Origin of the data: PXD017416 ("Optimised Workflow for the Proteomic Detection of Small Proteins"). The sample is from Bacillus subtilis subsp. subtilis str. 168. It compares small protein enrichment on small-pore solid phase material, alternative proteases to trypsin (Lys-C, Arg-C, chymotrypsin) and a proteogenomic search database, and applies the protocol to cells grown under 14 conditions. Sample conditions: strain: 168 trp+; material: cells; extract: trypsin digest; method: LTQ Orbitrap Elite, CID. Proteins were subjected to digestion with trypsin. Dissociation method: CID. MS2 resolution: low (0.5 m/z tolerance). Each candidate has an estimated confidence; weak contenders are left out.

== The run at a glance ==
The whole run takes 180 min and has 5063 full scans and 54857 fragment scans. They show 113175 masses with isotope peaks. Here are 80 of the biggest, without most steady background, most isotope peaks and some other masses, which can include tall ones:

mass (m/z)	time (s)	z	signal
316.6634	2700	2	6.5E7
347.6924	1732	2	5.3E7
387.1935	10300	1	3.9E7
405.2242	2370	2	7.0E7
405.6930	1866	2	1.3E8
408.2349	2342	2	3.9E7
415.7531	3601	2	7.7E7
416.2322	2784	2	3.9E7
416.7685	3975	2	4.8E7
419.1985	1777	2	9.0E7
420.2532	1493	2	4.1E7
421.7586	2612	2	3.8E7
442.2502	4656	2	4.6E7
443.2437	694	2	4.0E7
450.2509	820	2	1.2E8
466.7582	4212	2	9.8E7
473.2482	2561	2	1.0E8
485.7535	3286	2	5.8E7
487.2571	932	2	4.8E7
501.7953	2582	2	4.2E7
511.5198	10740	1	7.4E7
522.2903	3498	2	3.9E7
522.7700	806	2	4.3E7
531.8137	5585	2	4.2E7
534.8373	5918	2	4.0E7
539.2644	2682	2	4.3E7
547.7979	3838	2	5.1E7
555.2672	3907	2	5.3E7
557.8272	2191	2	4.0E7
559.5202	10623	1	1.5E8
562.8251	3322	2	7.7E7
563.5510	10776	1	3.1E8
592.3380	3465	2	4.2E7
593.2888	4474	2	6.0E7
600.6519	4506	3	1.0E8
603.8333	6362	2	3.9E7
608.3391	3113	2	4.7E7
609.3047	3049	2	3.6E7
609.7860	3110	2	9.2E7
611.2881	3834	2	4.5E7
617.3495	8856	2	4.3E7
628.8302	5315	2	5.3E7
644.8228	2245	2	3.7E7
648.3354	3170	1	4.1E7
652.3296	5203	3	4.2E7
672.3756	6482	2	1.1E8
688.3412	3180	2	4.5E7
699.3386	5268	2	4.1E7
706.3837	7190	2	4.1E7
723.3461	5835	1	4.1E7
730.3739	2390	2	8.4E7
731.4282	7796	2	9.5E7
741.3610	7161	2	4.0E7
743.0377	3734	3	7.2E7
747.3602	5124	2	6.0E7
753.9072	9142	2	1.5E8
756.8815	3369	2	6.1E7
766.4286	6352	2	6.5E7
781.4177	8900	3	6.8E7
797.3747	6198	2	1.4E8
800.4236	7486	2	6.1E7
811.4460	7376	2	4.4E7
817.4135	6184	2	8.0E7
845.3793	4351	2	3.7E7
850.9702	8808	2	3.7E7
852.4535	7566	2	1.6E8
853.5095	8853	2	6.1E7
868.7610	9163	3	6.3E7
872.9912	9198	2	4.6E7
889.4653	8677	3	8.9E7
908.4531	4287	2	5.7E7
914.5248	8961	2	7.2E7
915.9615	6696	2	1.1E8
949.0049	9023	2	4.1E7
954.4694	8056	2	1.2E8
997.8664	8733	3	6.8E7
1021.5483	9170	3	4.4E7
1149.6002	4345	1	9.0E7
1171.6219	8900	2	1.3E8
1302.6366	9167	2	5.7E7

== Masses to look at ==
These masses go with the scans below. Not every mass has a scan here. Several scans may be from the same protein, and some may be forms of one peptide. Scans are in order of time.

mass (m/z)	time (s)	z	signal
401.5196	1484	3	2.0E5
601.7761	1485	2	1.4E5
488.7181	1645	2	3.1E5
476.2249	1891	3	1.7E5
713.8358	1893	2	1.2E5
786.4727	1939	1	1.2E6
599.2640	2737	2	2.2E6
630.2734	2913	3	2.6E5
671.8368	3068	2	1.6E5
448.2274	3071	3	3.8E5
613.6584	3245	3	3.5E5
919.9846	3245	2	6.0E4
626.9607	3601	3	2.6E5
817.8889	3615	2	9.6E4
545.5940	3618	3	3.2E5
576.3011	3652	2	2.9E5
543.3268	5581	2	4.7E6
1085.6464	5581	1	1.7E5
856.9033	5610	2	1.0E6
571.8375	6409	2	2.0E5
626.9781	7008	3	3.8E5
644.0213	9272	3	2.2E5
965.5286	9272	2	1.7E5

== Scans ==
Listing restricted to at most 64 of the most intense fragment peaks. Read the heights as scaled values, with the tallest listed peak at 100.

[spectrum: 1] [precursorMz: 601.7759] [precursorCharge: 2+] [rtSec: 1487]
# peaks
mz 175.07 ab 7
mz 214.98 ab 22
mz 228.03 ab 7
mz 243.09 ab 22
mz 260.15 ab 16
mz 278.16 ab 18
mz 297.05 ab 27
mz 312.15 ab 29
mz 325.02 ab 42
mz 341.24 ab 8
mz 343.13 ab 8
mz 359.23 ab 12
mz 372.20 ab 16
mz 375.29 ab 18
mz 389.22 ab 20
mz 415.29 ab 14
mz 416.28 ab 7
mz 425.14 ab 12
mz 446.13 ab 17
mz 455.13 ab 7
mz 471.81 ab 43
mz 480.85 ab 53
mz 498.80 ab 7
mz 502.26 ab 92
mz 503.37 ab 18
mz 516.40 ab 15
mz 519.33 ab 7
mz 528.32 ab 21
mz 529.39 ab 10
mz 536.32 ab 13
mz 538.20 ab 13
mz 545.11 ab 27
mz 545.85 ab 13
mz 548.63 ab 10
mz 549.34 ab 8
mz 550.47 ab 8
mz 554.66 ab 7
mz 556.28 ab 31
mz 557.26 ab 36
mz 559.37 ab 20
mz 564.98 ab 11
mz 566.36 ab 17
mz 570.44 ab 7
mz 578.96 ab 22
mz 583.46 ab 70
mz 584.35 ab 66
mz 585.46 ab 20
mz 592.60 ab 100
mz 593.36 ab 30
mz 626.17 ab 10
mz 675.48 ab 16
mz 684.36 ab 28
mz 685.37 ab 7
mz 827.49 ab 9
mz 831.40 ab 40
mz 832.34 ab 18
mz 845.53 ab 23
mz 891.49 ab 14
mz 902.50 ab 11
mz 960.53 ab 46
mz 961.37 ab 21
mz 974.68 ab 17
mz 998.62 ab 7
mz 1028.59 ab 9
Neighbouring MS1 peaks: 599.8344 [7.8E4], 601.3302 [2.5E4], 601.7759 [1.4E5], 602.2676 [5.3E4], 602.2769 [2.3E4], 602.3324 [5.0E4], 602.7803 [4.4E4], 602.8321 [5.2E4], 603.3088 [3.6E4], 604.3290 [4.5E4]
Fragment assignments:
- 175.07: y1
- 243.09: b2
- 312.15: y2
- 372.20: b3
- 480.85: y7 2+
- 519.33: b4
- 556.28: y4
- 592.60: parent-H2O 2+
- 684.36: y5
- 685.37: y5 iso1
- 831.40: y6
- 832.34: y6 iso1
- 891.49: b7
- 960.53: y7
- 961.37: y7 iso1
- 1028.59: b8
Call: IEEFQEDHR
Match confidence: 99%
Other candidates: none in contention
Source protein: Uncharacterized protein YhfF (yhfF, O07604)

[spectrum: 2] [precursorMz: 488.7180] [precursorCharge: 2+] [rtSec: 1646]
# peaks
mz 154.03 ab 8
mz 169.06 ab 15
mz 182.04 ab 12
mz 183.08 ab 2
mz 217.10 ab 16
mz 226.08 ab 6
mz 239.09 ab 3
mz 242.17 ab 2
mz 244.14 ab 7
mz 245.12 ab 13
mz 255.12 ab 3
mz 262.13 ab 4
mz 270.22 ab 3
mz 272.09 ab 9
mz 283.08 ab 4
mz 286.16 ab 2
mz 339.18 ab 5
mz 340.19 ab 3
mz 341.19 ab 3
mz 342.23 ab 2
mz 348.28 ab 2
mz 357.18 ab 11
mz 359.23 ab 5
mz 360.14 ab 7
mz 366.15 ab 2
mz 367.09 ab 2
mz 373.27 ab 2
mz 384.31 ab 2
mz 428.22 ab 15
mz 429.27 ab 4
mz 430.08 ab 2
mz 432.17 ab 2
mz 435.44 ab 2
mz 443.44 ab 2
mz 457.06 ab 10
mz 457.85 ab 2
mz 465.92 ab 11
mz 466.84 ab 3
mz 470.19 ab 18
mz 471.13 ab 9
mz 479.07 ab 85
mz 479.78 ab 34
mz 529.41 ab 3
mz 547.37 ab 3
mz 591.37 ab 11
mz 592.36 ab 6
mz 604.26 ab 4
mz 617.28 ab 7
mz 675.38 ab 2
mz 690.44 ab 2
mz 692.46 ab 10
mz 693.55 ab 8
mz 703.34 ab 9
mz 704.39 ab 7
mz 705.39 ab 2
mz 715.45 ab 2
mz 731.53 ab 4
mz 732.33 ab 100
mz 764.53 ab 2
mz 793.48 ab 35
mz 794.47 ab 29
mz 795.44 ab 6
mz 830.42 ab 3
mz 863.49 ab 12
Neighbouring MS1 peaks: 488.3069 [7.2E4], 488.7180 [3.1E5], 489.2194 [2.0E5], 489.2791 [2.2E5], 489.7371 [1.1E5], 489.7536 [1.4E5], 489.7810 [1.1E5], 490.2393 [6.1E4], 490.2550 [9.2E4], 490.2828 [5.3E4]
Fragment assignments:
- 217.10: a2
- 244.14: y2-H2O
- 245.12: b2
- 262.13: y2
- 360.14: b3
- 373.27: y3-H2O
- 470.19: y4-H2O
- 479.78: parent-H2O 2+
- 617.28: y5
- 732.33: y6
- 830.42: b7
- 863.49: y7
Call: LMDEPEDK
Match confidence: 85%
Other candidates: anything else - 15%
Source protein: Phosphoglucosamine mutase (glmM, O34824)

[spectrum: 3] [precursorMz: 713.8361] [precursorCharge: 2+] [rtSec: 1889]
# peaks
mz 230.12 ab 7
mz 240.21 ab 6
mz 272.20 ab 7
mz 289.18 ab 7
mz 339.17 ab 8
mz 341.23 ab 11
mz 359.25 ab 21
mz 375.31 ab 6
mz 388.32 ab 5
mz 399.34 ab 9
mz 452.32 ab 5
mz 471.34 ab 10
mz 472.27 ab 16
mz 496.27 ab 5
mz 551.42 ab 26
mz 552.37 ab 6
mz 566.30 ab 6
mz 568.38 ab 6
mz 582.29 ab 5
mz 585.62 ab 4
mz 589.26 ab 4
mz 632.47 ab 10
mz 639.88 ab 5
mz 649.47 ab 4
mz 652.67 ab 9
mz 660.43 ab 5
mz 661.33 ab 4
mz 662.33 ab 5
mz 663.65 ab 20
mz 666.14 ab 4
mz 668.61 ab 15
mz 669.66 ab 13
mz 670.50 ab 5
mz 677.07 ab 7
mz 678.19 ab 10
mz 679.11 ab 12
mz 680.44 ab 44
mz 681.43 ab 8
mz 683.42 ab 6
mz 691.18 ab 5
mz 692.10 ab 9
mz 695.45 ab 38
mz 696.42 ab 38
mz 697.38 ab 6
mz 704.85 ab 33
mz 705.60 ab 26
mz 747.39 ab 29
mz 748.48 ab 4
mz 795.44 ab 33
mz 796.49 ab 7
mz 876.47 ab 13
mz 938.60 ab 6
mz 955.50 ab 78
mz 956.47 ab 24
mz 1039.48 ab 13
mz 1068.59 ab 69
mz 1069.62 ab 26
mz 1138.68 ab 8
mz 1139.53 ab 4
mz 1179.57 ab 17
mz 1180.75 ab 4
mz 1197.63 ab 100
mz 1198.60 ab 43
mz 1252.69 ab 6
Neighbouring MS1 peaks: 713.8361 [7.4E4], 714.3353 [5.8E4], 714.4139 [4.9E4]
Fragment assignments:
- 230.12: b2
- 272.20: y2-NH3
- 289.18: y2
- 341.23: b3-H2O
- 359.25: b3
- 388.32: y3
- 472.27: b4
- 551.42: y4
- 552.37: y4 iso1
- 632.47: b5
- 662.33: y5-H2O
- 663.65: y10 2+
- 680.44: y5
- 681.43: y5 iso1
- 704.85: parent-H2O 2+
- 747.39: b6
- 748.48: b6 iso1
- 795.44: y6
- 796.49: y6 iso1
- 876.47: b7
- 955.50: y7
- 956.47: y7 iso1
- 1039.48: b8
- 1068.59: y8
- 1069.62: y8 iso1
- 1138.68: b9
- 1139.53: b9 iso1
- 1179.57: y9-H2O
- 1180.75: y9-H2O iso1
- 1197.63: y9
- 1198.60: y9 iso1
- 1252.69: b10
Call: TKELC[Carbamidomethyl]DEYVNR
Match confidence: 99%
Other candidates: none in contention
Source protein: Phosphoglucosamine mutase (glmM, O34824)

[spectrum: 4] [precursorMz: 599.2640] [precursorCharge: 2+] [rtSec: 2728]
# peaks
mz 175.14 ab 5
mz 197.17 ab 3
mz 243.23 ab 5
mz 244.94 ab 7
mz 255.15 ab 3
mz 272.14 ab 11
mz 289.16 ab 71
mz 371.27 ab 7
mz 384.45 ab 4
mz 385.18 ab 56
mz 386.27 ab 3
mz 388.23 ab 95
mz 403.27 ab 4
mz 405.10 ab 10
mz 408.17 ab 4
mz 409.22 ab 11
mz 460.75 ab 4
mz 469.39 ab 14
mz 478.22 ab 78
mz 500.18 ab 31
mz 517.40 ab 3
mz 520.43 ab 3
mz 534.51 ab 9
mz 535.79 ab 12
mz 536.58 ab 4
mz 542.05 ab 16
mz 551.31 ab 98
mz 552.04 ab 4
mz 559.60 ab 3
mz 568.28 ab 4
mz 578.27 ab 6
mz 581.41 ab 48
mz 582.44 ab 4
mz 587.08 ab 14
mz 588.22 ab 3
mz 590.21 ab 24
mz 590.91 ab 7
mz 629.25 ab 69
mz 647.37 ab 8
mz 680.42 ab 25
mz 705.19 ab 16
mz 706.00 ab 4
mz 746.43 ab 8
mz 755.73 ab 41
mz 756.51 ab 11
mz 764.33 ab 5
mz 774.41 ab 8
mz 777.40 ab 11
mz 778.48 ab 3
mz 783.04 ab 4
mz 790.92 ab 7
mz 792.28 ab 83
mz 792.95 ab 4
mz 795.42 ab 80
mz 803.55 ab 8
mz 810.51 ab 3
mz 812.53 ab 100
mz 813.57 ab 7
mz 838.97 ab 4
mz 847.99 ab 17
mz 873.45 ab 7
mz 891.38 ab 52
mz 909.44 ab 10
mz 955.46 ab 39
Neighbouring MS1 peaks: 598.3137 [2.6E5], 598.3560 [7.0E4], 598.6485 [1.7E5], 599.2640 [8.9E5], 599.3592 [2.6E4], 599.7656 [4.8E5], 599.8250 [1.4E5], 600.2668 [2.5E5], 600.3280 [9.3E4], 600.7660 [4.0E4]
Against scan 3, the neutral mass is about 229.14 Da lighter. The peaks in common include that scan's y2, y3, y4, y5, y6 and y7. Shifted by that mass: scan 3's b4 to 243.23 (b2 here), b5 to 403.27 (b3 here), b7 to 647.37 (b5 here), b9 to 909.44 (b7 here).
Fragment assignments:
- 175.14: y1
- 243.23: b2
- 272.14: y2-NH3
- 289.16: y2
- 371.27: y3-NH3
- 385.18: b3-H2O
- 386.27: b3-H2O iso1
- 388.23: y3
- 403.27: b3
- 469.39: y7-H2O 2+
- 478.22: y7 2+
- 500.18: b4-H2O
- 551.31: y4
- 590.21: parent-H2O 2+
- 629.25: b5-H2O
- 647.37: b5
- 680.42: y5
- 777.40: y6-H2O
- 778.48: y6-H2O iso1
- 792.28: b6-H2O
- 795.42: y6
- 891.38: b7-H2O
- 909.44: b7
- 955.46: y7
Call: ELC[Carbamidomethyl]DEYVNR
Match confidence: 99%
Other candidates: none in contention
Source protein: Phosphoglucosamine mutase (glmM, O34824)

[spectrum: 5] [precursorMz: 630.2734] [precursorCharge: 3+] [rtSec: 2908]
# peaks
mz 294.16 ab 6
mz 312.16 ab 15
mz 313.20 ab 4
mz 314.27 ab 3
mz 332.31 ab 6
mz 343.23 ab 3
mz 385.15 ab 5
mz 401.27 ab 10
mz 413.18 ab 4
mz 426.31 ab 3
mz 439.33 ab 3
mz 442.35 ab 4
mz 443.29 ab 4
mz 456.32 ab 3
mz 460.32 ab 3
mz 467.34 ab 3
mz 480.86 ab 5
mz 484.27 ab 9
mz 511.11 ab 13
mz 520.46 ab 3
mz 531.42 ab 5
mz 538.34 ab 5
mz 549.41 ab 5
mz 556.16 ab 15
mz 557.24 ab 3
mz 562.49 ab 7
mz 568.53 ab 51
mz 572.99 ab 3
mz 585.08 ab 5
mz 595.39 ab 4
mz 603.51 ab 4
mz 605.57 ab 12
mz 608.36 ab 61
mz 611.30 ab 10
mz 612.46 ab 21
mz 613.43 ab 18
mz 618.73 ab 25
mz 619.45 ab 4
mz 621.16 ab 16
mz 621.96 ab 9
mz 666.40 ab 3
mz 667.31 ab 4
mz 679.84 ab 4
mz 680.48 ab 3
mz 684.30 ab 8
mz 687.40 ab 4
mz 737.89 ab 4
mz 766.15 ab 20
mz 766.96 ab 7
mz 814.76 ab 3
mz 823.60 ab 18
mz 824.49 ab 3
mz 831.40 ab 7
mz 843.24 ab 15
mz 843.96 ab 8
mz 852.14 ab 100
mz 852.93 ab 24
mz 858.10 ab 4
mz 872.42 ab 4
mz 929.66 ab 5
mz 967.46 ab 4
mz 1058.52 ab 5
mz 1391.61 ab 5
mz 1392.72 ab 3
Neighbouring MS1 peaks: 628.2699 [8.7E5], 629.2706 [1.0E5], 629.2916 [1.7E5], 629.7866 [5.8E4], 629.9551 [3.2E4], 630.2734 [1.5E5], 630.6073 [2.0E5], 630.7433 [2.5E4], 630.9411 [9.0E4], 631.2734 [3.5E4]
Relative to scan 1, the neutral mass is about 686.26 Da heavier. Shared peaks include scan 1's y2, y4, y5, y6 and y7 2+. Moved by the same mass: that scan's b3 to 1058.52 (b10 here).
Fragment assignments:
- 294.16: y2-H2O
- 312.16: y2
- 480.86: y7 2+
- 511.11: y12 3+
- 556.16: y4
- 557.24: y4 iso1
- 568.53: y14 3+
- 603.51: b11 2+
- 611.30: y15 3+
- 679.84: y10 2+
- 684.30: y5
- 687.40: b7
- 766.15: y12 2+
- 823.60: y13 2+
- 831.40: y6
- 843.24: y14-H2O 2+ or y14-NH3 2+
- 852.14: y14 2+
- 858.10: b15 2+
- 1058.52: b10
Call: GEGN[Deamidated]GDRIEEFQEDHR
Match confidence: 80%
Other candidates: anything else - 20%
Source protein: Uncharacterized protein YhfF (yhfF, O07604), if the peptide is right

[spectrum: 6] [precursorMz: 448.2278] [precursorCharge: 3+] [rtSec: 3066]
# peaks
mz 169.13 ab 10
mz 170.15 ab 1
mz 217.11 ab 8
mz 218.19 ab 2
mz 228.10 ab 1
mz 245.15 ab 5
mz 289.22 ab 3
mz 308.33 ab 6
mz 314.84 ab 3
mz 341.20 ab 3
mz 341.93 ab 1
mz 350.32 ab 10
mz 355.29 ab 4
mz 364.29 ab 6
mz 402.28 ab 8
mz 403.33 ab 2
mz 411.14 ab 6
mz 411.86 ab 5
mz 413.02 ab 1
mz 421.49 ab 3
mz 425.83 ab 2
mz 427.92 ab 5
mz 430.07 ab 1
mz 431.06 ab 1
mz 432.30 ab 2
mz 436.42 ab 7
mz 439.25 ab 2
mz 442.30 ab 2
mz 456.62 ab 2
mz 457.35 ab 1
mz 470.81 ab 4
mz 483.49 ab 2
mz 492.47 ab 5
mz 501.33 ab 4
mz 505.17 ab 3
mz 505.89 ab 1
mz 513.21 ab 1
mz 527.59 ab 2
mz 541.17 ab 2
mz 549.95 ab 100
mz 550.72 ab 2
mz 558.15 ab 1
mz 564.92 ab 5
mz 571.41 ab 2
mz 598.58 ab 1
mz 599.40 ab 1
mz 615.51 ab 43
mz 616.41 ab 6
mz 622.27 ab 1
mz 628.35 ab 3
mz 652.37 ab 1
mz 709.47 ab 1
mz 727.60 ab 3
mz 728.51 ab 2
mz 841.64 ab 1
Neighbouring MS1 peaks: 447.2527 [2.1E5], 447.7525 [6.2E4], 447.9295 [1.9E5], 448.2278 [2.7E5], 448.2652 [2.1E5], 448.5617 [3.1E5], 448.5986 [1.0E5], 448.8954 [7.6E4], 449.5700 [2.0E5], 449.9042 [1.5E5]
Fragment assignments:
- 217.11: a2
- 245.15: b2
- 314.84: y5 2+
- 427.92: y7 2+
- 492.47: y8 2+
- 549.95: y9 2+
- 615.51: y10 2+
- 628.35: y5
Call: LMDEPEDKLPR
Match confidence: 99%
Other candidates: none in contention
Source protein: Phosphoglucosamine mutase (glmM, O34824)

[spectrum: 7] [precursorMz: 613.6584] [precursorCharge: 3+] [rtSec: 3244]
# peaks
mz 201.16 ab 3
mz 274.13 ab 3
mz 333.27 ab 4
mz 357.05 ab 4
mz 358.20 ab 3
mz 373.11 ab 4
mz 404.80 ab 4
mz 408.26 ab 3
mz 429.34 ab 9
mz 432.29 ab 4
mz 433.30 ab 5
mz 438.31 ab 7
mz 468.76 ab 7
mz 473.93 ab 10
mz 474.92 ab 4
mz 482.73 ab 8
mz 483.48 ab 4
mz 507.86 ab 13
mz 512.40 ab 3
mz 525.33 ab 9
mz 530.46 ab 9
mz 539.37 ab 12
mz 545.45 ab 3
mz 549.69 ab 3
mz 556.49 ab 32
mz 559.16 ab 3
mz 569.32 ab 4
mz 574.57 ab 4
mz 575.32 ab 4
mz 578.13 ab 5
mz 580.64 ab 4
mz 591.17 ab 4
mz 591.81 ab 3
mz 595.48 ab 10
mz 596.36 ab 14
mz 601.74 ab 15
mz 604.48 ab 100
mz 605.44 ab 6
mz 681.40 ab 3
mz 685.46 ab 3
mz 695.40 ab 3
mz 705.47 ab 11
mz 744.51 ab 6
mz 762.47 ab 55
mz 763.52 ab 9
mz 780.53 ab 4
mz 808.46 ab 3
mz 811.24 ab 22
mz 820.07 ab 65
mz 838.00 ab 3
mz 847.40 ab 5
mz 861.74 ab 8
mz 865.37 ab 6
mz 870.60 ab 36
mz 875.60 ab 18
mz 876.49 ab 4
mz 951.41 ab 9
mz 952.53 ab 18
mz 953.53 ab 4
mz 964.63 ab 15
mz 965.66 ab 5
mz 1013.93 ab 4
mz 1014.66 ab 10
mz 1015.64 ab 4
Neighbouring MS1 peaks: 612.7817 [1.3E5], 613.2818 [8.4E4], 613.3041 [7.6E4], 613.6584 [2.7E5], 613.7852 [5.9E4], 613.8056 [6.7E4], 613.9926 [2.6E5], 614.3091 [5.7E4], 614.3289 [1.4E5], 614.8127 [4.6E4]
Fragment assignments:
- 201.16: b2
- 404.80: b7 2+
- 429.34: y8-H2O 2+
- 433.30: b8 2+
- 438.31: y8 2+
- 473.93: b9-H2O 2+
- 482.73: b9 2+
- 530.46: b10-H2O 2+
- 539.37: b10 2+
- 604.48: y5
- 605.44: y5 iso1
- 695.40: b6
- 705.47: y6
- 744.51: y7-H2O
- 762.47: y7
- 763.52: y7 iso1
- 780.53: a7
- 808.46: b7
- 811.24: y15-H2O 2+
- 820.07: y15 2+
- 870.60: y16 2+
- 875.60: y8
- 876.49: y8 iso1
- 964.63: b9
- 965.66: b9 iso1
- 1014.66: y10-NH3
- 1015.64: y10-NH3 iso1
Call: VTDNQHIGVIGTENTIK
Match confidence: 99%
Other candidates: none in contention
Source protein: Glutamate racemase 1 (racE, P94556)

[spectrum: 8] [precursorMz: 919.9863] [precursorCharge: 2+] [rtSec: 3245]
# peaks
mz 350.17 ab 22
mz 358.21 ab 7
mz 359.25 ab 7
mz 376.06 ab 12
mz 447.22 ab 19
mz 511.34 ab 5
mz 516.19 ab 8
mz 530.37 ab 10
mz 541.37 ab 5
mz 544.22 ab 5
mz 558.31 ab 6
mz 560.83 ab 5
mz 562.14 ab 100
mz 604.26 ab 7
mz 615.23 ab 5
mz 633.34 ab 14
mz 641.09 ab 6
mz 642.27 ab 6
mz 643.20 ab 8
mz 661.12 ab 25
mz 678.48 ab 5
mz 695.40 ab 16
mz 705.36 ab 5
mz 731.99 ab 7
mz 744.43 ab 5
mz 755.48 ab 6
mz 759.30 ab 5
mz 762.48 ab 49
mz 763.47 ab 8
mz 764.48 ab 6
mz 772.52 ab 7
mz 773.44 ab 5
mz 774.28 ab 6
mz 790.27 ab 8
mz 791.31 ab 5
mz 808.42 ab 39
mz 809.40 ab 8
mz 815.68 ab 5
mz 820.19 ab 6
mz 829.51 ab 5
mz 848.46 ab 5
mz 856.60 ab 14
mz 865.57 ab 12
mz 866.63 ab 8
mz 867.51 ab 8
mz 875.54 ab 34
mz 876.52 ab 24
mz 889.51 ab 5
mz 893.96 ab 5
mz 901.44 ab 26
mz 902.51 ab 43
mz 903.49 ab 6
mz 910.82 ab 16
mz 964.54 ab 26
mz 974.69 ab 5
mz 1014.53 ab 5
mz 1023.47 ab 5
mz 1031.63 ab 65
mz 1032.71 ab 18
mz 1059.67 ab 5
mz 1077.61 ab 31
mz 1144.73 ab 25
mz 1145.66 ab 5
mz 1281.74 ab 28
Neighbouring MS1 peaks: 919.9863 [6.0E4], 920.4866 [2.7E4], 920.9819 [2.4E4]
Same neutral mass as scan 7, at another charge and at about the same time. The peaks in common include that scan's b6, b7, b9, y5, y7 and y8.
Fragment assignments:
- 530.37: a5 or b10-H2O 2+
- 541.37: b5-NH3
- 558.31: b5
- 604.26: y5
- 678.48: b6-NH3
- 695.40: b6
- 744.43: y7-H2O
- 762.48: y7
- 763.47: y7 iso1
- 808.42: b7
- 809.40: b7 iso1
- 848.46: b8-NH3
- 865.57: b8
- 866.63: b8 iso1
- 875.54: y8
- 876.52: y8 iso1
- 910.82: parent-H2O 2+
- 964.54: b9
- 974.69: y9
- 1014.53: y10-NH3
- 1031.63: y10
- 1032.71: y10 iso1
- 1059.67: b10-H2O
- 1077.61: b10
- 1144.73: y11
- 1145.66: y11 iso1
- 1281.74: y12
Call: VTDNQHIGVIGTENTIK
Match confidence: 99%
Other candidates: none in contention
Source protein: Glutamate racemase 1 (racE, P94556)

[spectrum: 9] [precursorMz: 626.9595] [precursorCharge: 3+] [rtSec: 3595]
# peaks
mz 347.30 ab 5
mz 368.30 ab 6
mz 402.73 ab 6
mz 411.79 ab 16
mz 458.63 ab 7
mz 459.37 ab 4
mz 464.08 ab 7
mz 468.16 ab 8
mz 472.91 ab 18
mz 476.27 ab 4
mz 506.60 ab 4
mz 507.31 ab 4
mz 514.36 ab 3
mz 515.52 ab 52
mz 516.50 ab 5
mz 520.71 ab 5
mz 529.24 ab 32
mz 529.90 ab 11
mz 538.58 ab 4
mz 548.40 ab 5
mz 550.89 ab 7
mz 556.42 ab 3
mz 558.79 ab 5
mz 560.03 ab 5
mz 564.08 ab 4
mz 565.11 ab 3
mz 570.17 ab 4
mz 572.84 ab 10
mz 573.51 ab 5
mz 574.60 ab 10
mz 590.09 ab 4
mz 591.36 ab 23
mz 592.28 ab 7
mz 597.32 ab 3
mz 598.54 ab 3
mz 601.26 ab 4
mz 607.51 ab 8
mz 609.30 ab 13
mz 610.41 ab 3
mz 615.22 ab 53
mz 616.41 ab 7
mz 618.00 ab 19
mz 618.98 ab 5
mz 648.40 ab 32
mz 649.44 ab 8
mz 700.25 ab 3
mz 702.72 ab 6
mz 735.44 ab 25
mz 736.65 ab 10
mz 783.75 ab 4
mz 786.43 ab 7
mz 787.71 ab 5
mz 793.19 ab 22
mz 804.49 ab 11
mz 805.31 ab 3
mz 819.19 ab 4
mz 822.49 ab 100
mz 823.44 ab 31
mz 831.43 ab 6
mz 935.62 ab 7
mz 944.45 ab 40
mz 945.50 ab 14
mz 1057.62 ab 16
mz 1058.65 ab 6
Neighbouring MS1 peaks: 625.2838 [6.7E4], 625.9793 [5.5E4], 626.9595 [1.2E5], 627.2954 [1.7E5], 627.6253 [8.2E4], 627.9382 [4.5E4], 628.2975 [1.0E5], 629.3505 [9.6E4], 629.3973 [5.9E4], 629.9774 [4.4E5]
Fragment assignments:
- 347.30: y3
- 368.30: y7 2+
- 411.79: y8 2+
- 472.91: b8 2+
- 476.27: y4
- 529.24: b9 2+ or y15 3+
- 591.36: y5
- 592.28: y5 iso1
- 607.51: b11-H2O 2+
- 648.40: y6
- 649.44: y6 iso1
- 735.44: y7
- 793.19: y15 2+
- 804.49: y8-H2O
- 805.31: y8-H2O iso1
- 822.49: y8
- 823.44: y8 iso1
- 831.43: b7
- 935.62: y9
- 944.45: b8
- 945.50: b8 iso1
- 1057.62: b9
- 1058.65: b9 iso1
Call: YMGEHVNIISSGDETAR
Match confidence: 99%
Other candidates: none in contention
Source protein: Glutamate racemase 1 (racE, P94556)

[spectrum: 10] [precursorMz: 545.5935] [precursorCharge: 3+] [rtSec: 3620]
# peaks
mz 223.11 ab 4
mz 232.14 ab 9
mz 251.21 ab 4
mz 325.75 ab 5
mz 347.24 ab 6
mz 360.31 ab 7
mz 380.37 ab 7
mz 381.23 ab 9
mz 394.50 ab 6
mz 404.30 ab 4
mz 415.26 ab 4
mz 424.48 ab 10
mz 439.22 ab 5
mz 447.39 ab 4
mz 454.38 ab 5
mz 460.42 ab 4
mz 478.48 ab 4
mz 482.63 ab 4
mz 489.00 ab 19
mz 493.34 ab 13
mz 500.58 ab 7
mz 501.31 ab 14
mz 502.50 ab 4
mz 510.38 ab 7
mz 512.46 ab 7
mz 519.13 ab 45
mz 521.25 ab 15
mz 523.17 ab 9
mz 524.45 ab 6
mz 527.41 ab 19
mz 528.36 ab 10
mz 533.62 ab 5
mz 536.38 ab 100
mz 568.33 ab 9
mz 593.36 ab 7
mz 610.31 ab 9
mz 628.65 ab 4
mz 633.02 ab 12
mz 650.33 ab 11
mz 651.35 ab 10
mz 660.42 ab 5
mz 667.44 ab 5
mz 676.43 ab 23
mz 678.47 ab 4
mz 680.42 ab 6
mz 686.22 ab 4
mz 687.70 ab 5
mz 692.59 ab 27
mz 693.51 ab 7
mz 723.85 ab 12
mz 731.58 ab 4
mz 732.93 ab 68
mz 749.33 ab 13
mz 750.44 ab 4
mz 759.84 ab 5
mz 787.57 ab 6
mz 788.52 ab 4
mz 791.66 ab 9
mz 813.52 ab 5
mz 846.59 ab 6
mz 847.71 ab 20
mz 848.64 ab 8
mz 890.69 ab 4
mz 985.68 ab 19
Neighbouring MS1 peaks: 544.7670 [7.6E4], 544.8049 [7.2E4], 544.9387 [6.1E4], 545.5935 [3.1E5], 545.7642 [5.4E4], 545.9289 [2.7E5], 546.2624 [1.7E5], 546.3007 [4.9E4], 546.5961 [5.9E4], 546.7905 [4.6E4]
Fragment assignments:
- 232.14: y2
- 347.24: y3
- 381.23: y7-H2O 2+
- 404.30: y4
- 454.38: y8 2+
- 489.00: y13 3+
- 493.34: b9 2+
- 501.31: y5-H2O
- 502.50: y5-H2O iso1
- 519.13: y5 or y9 2+
- 568.33: y10 2+
- 633.02: y11 2+
- 650.33: y6
- 676.43: y12 2+
- 723.85: y13-H2O 2+
- 732.93: y13 2+
- 985.68: b9
Call: AVISEVEKEMN[Deamidated]GDGR
Match confidence: 98%
Other candidates: none in contention
Source protein: Phosphoglucosamine mutase (glmM, O34824)

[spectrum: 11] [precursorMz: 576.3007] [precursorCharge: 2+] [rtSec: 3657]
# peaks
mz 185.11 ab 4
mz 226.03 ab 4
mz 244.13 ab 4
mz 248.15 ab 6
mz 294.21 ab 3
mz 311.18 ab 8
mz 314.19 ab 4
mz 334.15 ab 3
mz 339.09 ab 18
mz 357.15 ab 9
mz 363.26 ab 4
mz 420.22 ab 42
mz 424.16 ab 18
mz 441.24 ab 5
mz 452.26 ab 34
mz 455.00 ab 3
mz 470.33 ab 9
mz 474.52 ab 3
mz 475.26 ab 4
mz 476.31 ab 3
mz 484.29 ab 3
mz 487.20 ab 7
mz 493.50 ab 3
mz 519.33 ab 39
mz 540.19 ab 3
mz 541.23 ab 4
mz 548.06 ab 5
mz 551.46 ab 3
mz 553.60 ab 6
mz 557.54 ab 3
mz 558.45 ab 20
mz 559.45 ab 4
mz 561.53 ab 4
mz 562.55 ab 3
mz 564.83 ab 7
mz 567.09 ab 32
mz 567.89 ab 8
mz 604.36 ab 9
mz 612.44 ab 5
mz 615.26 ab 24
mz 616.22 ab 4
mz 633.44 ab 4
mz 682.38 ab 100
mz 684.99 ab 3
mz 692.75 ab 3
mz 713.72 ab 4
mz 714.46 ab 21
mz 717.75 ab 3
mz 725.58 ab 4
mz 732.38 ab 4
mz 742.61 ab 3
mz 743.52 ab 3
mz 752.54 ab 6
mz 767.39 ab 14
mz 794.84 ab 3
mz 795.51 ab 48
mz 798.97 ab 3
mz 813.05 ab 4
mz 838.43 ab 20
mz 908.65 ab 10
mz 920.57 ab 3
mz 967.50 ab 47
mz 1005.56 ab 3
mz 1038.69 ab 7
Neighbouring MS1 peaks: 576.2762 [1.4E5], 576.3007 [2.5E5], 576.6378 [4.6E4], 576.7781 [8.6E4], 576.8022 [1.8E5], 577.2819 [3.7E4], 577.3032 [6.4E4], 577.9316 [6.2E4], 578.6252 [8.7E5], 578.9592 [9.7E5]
Fragment assignments:
- 226.03: b2-H2O
- 244.13: b2
- 248.15: y2
- 339.09: b3-H2O
- 357.15: b3
- 363.26: y3
- 420.22: y4
- 452.26: b4-H2O
- 470.33: b4
- 519.33: y5
- 567.09: parent-H2O 2+
- 615.26: b5-H2O
- 616.22: b5-H2O iso1
- 633.44: b5
- 682.38: y6
- 714.46: b6-H2O
- 732.38: b6
- 795.51: y7
- 908.65: y8
Call: ENIIYVGDTK
Match confidence: 99%
Other candidates: none in contention
Source protein: Glutamate racemase 1 (racE, P94556)

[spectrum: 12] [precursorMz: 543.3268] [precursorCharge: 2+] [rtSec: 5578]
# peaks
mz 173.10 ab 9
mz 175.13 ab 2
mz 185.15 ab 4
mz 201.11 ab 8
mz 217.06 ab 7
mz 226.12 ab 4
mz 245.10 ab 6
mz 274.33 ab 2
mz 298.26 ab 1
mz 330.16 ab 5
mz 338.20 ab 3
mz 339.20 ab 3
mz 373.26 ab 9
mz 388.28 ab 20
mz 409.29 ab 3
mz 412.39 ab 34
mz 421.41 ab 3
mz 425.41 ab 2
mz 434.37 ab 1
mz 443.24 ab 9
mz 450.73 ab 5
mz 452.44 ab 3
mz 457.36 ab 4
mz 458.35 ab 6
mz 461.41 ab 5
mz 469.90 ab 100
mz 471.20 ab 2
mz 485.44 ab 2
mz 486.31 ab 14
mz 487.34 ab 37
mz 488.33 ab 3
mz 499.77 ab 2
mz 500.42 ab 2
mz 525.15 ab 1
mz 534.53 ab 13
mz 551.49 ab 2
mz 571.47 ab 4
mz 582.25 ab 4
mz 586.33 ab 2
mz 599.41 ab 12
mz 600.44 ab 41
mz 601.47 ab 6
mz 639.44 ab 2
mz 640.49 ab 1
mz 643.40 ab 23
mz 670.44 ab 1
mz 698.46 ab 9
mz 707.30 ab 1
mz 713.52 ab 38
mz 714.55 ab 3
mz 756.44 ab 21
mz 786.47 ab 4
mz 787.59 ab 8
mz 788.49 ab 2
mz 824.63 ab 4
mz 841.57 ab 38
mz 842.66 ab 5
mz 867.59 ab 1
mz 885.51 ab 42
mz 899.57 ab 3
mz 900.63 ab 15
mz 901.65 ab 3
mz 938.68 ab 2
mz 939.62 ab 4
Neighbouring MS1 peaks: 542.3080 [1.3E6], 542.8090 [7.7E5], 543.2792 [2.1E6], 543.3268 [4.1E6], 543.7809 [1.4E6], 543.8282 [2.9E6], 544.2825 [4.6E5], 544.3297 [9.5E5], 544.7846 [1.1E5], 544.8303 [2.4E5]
Fragment assignments:
- 175.13: y1
- 245.10: b2
- 274.33: y2
- 373.26: b3
- 388.28: y3
- 421.41: y7 2+
- 458.35: a4
- 469.90: y8 2+
- 486.31: b4
- 487.34: y4
- 488.33: y4 iso1
- 534.53: parent-H2O 2+
- 599.41: b5
- 600.44: y5
- 601.47: y5 iso1
- 698.46: b6
- 713.52: y6
- 714.55: y6 iso1
- 824.63: y7-NH3
- 841.57: y7
- 842.66: y7 iso1
- 938.68: y8
Call: FPQLLVNVR
Match confidence: 99%
Other candidates: none in contention
Source protein: Phosphoglucosamine mutase (glmM, O34824)

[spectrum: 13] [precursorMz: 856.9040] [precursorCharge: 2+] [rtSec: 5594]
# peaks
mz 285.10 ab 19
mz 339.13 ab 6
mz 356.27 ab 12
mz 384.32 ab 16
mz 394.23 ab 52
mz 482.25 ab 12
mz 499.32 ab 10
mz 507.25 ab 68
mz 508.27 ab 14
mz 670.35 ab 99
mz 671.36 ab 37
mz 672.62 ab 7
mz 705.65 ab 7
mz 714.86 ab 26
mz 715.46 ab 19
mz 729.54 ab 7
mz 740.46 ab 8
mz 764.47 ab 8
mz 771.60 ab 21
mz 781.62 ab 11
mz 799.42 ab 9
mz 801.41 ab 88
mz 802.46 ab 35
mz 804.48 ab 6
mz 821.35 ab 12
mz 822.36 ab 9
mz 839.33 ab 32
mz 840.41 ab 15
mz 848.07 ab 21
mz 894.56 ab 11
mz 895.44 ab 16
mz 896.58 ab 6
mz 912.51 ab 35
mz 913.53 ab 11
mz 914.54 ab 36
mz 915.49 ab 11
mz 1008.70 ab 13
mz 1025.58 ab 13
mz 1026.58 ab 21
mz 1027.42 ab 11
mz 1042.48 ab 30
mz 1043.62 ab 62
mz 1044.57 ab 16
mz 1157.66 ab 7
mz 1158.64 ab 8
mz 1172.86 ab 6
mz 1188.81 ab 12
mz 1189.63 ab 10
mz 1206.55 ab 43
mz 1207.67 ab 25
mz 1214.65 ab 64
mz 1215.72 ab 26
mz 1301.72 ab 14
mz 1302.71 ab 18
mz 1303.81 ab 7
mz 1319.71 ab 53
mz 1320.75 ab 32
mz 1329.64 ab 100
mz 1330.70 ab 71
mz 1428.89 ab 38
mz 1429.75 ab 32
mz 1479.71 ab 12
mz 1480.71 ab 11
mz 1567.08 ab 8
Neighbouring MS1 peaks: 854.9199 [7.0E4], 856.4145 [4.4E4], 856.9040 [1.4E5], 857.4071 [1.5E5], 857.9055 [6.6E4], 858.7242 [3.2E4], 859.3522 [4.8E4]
Fragment assignments:
- 285.10: b3
- 356.27: a4
- 384.32: b4
- 394.23: y3
- 482.25: b5-NH3
- 499.32: b5
- 507.25: y4
- 508.27: y4 iso1
- 670.35: y5
- 714.86: y12 2+
- 771.60: y13 2+
- 799.42: b8
- 801.41: y6
- 802.46: y6 iso1
- 848.07: parent-H2O 2+
- 894.56: b9-H2O
- 895.44: b9-NH3
- 912.51: b9
- 913.53: b9 iso1
- 914.54: y7
- 915.49: y7 iso1
- 1025.58: y8-NH3 or b10-H2O
- 1026.58: b10-NH3
- 1027.42: b10-NH3 iso1
- 1042.48: y8
- 1043.62: b10
- 1044.57: b10 iso1
- 1157.66: y9
- 1206.55: b11
- 1207.67: b11 iso1
- 1214.65: y10
- 1215.72: y10 iso1
- 1301.72: b12-H2O
- 1302.71: b12-NH3
- 1303.81: b12-NH3 iso1
- 1319.71: b12
- 1320.75: b12 iso1
- 1329.64: y11
- 1330.70: y11 iso1
- 1428.89: y12
- 1429.75: y12 iso1
- 1479.71: b13
- 1480.71: b13 iso1
Call: GNIVDGDQIMYIC[Carbamidomethyl]SK
Match confidence: 99%
Other candidates: none in contention
Source protein: Phosphoglucosamine mutase (glmM, O34824)

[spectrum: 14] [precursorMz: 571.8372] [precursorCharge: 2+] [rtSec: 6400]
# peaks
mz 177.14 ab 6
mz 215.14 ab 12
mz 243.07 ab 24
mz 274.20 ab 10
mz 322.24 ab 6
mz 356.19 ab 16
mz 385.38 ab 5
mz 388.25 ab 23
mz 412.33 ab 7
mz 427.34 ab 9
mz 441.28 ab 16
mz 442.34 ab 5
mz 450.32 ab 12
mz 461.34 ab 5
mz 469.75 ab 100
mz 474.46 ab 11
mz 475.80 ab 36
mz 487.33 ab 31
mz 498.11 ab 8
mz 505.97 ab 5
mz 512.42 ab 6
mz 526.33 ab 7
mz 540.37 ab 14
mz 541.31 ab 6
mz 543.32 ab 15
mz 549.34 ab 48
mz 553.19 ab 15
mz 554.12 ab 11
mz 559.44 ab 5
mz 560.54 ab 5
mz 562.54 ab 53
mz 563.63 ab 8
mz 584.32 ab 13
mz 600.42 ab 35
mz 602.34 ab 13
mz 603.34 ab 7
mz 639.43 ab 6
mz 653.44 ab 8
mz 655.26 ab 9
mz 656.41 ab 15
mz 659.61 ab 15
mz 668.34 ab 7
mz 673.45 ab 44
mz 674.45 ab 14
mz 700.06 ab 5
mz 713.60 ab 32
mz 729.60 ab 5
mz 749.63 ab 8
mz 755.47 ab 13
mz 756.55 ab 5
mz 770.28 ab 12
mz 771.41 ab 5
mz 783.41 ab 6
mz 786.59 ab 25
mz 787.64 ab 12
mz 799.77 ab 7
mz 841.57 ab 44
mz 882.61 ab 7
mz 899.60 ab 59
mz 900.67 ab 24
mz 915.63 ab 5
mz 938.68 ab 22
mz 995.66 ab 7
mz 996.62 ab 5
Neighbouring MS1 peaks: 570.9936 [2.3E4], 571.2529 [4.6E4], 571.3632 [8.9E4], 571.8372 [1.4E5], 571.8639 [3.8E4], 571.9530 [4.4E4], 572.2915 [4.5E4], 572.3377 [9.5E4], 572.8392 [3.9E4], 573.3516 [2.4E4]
Against scan 12, the neutral mass is about 57.02 Da heavier. The peaks in common include scan 12's y3, y4, y5, y6, y7, y8 and y8 2+. Moved by the same mass: scan 12's b4 to 543.32, b5 to 656.41, b6 to 755.47.
Fragment assignments:
- 177.14: a1
- 274.20: y2 or a2
- 388.25: y3
- 469.75: y8 2+
- 487.33: y4
- 526.33: b4-NH3
- 543.32: b4
- 562.54: parent-H2O 2+
- 600.42: y5
- 639.43: b5-NH3
- 656.41: b5
- 713.60: y6
- 755.47: b6
- 756.55: b6 iso1
- 841.57: y7
- 938.68: y8
Call: [Carbamidomethyl]-FPQLLVNVR
Match confidence: 65%
Other candidates: anything else - 35%
Source protein: Phosphoglucosamine mutase (glmM, O34824), if the peptide is right

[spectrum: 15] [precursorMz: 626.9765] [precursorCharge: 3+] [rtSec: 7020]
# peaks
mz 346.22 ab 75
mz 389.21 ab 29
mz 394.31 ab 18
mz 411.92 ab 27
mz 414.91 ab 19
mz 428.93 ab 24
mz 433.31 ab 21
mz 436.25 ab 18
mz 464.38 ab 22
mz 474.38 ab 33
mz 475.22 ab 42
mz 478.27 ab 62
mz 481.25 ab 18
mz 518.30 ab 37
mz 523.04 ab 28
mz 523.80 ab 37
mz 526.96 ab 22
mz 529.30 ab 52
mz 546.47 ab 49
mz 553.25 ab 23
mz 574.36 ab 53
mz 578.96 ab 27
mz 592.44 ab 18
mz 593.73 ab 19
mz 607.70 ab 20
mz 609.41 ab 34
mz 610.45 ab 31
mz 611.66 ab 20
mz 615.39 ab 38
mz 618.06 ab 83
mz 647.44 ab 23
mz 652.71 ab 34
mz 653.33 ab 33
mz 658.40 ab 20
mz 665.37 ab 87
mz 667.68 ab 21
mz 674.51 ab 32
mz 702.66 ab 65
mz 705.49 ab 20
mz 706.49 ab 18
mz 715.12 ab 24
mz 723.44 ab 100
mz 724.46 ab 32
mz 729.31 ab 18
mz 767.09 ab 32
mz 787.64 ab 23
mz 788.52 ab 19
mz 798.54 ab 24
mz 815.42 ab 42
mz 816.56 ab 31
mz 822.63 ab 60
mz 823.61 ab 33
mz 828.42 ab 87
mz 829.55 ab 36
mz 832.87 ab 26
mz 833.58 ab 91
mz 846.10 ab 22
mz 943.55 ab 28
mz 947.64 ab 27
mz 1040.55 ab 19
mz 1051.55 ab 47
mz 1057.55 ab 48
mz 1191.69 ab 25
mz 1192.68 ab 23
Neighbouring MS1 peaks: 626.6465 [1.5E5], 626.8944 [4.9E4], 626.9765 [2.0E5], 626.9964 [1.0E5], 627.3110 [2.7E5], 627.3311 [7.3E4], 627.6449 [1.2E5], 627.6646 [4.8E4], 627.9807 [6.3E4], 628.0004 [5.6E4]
Fragment assignments:
- 389.21: y4
- 411.92: b9 2+
- 414.91: y7 2+
- 518.30: y5
- 529.30: y9 2+
- 553.25: b6
- 578.96: y10 2+
- 592.44: b7-H2O
- 607.70: b12 2+
- 647.44: y6-H2O
- 665.37: y6
- 705.49: b8-H2O
- 723.44: b8
- 724.46: b8 iso1
- 822.63: b9
- 823.61: b9 iso1
- 828.42: y7
- 829.55: y7 iso1
- 943.55: y8
- 1051.55: b11
- 1057.55: y9
Call: PVGADLGLVNDYFEGGQK
Match confidence: 99%
Other candidates: none in contention
Source protein: Phosphoglucosamine mutase (glmM, O34824)

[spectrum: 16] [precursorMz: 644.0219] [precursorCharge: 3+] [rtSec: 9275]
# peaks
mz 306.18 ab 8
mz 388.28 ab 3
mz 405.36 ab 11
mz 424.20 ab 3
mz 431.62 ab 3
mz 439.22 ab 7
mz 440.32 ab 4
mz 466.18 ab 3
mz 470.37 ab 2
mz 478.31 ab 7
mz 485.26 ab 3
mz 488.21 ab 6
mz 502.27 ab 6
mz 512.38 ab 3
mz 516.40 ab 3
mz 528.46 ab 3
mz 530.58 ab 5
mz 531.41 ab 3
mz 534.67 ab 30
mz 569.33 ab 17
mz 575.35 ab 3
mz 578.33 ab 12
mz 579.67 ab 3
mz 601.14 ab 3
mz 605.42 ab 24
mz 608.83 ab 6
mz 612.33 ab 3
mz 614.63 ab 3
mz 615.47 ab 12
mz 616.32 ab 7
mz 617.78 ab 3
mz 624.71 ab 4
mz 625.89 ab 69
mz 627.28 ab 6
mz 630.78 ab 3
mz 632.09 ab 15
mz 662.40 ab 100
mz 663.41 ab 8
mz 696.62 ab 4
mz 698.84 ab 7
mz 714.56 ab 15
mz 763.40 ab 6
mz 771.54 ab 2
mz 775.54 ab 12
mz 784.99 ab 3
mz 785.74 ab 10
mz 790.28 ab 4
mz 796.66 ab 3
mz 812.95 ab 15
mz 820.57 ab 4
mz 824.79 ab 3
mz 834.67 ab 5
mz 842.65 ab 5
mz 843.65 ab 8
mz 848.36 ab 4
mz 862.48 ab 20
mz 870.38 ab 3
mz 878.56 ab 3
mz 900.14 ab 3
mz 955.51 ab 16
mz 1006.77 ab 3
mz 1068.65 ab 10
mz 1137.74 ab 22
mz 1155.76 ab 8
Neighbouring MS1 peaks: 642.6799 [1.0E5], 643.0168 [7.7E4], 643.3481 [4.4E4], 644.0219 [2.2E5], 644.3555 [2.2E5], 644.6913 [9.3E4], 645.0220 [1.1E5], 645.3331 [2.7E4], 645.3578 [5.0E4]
Fragment assignments:
- 306.18: y2
- 405.36: y3
- 502.27: b5
- 516.40: y4-H2O
- 534.67: y4 or b11 2+
- 569.33: b12-H2O 2+
- 578.33: b12 2+
- 605.42: y5
- 615.47: b6
- 625.89: b13-H2O 2+
- 662.40: y6
- 663.41: y6 iso1
- 714.56: b7
- 775.54: y7
- 785.74: b8
- 812.95: b17 2+
- 842.65: b9
- 843.65: y17 2+
- 862.48: y8
- 878.56: b18 2+
- 900.14: y18 2+
- 955.51: b10
- 1068.65: b11
- 1137.74: b12-H2O
- 1155.76: b12
Call: MLEGALVAGLLSIGAEVMR
Match confidence: 99%
Other candidates: none in contention
Source protein: Phosphoglucosamine mutase (glmM, O34824)

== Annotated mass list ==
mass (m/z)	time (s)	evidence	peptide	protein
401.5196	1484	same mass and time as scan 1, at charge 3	IEEFQEDHR	yhfF
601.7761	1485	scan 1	IEEFQEDHR	yhfF
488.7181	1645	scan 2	LMDEPEDK	glmM
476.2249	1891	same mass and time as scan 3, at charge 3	TKELC[Carbamidomethyl]DEYVNR	glmM
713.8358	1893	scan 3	TKELC[Carbamidomethyl]DEYVNR	glmM
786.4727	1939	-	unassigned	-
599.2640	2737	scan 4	ELC[Carbamidomethyl]DEYVNR	glmM
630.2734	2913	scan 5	GEGN[Deamidated]GDRIEEFQEDHR (uncertain)	yhfF, if the peptide is right
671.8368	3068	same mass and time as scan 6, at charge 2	LMDEPEDKLPR	glmM
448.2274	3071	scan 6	LMDEPEDKLPR	glmM
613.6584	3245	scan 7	VTDNQHIGVIGTENTIK	racE
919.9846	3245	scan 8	VTDNQHIGVIGTENTIK	racE
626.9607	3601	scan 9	YMGEHVNIISSGDETAR	racE
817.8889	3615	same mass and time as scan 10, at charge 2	AVISEVEKEMN[Deamidated]GDGR	glmM
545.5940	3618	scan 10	AVISEVEKEMN[Deamidated]GDGR	glmM
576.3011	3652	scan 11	ENIIYVGDTK	racE
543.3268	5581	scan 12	FPQLLVNVR	glmM
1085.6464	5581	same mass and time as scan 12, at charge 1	FPQLLVNVR	glmM
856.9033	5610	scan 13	GNIVDGDQIMYIC[Carbamidomethyl]SK	glmM
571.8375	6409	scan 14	[Carbamidomethyl]-FPQLLVNVR (uncertain)	glmM, if the peptide is right
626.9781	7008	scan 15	PVGADLGLVNDYFEGGQK	glmM
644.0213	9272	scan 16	MLEGALVAGLLSIGAEVMR	glmM
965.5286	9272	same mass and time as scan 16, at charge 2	MLEGALVAGLLSIGAEVMR	glmM

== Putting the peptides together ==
- Scans 2, 3, 4, 6, 10, 12, 13, 15 and 16: 9 peptides of Phosphoglucosamine mutase (glmM, O34824). These scans cover residues 55-73, 130-158, 253-267, 369-377, 392-406 and 426-436 of its 448 residues. Scan 14 may belong here too.
- Scans 7, 8, 9 and 11: 3 peptides of Glutamate racemase 1 (racE, P94556). These scans cover residues 29-38, 107-123 and 198-214 of its 272 residues.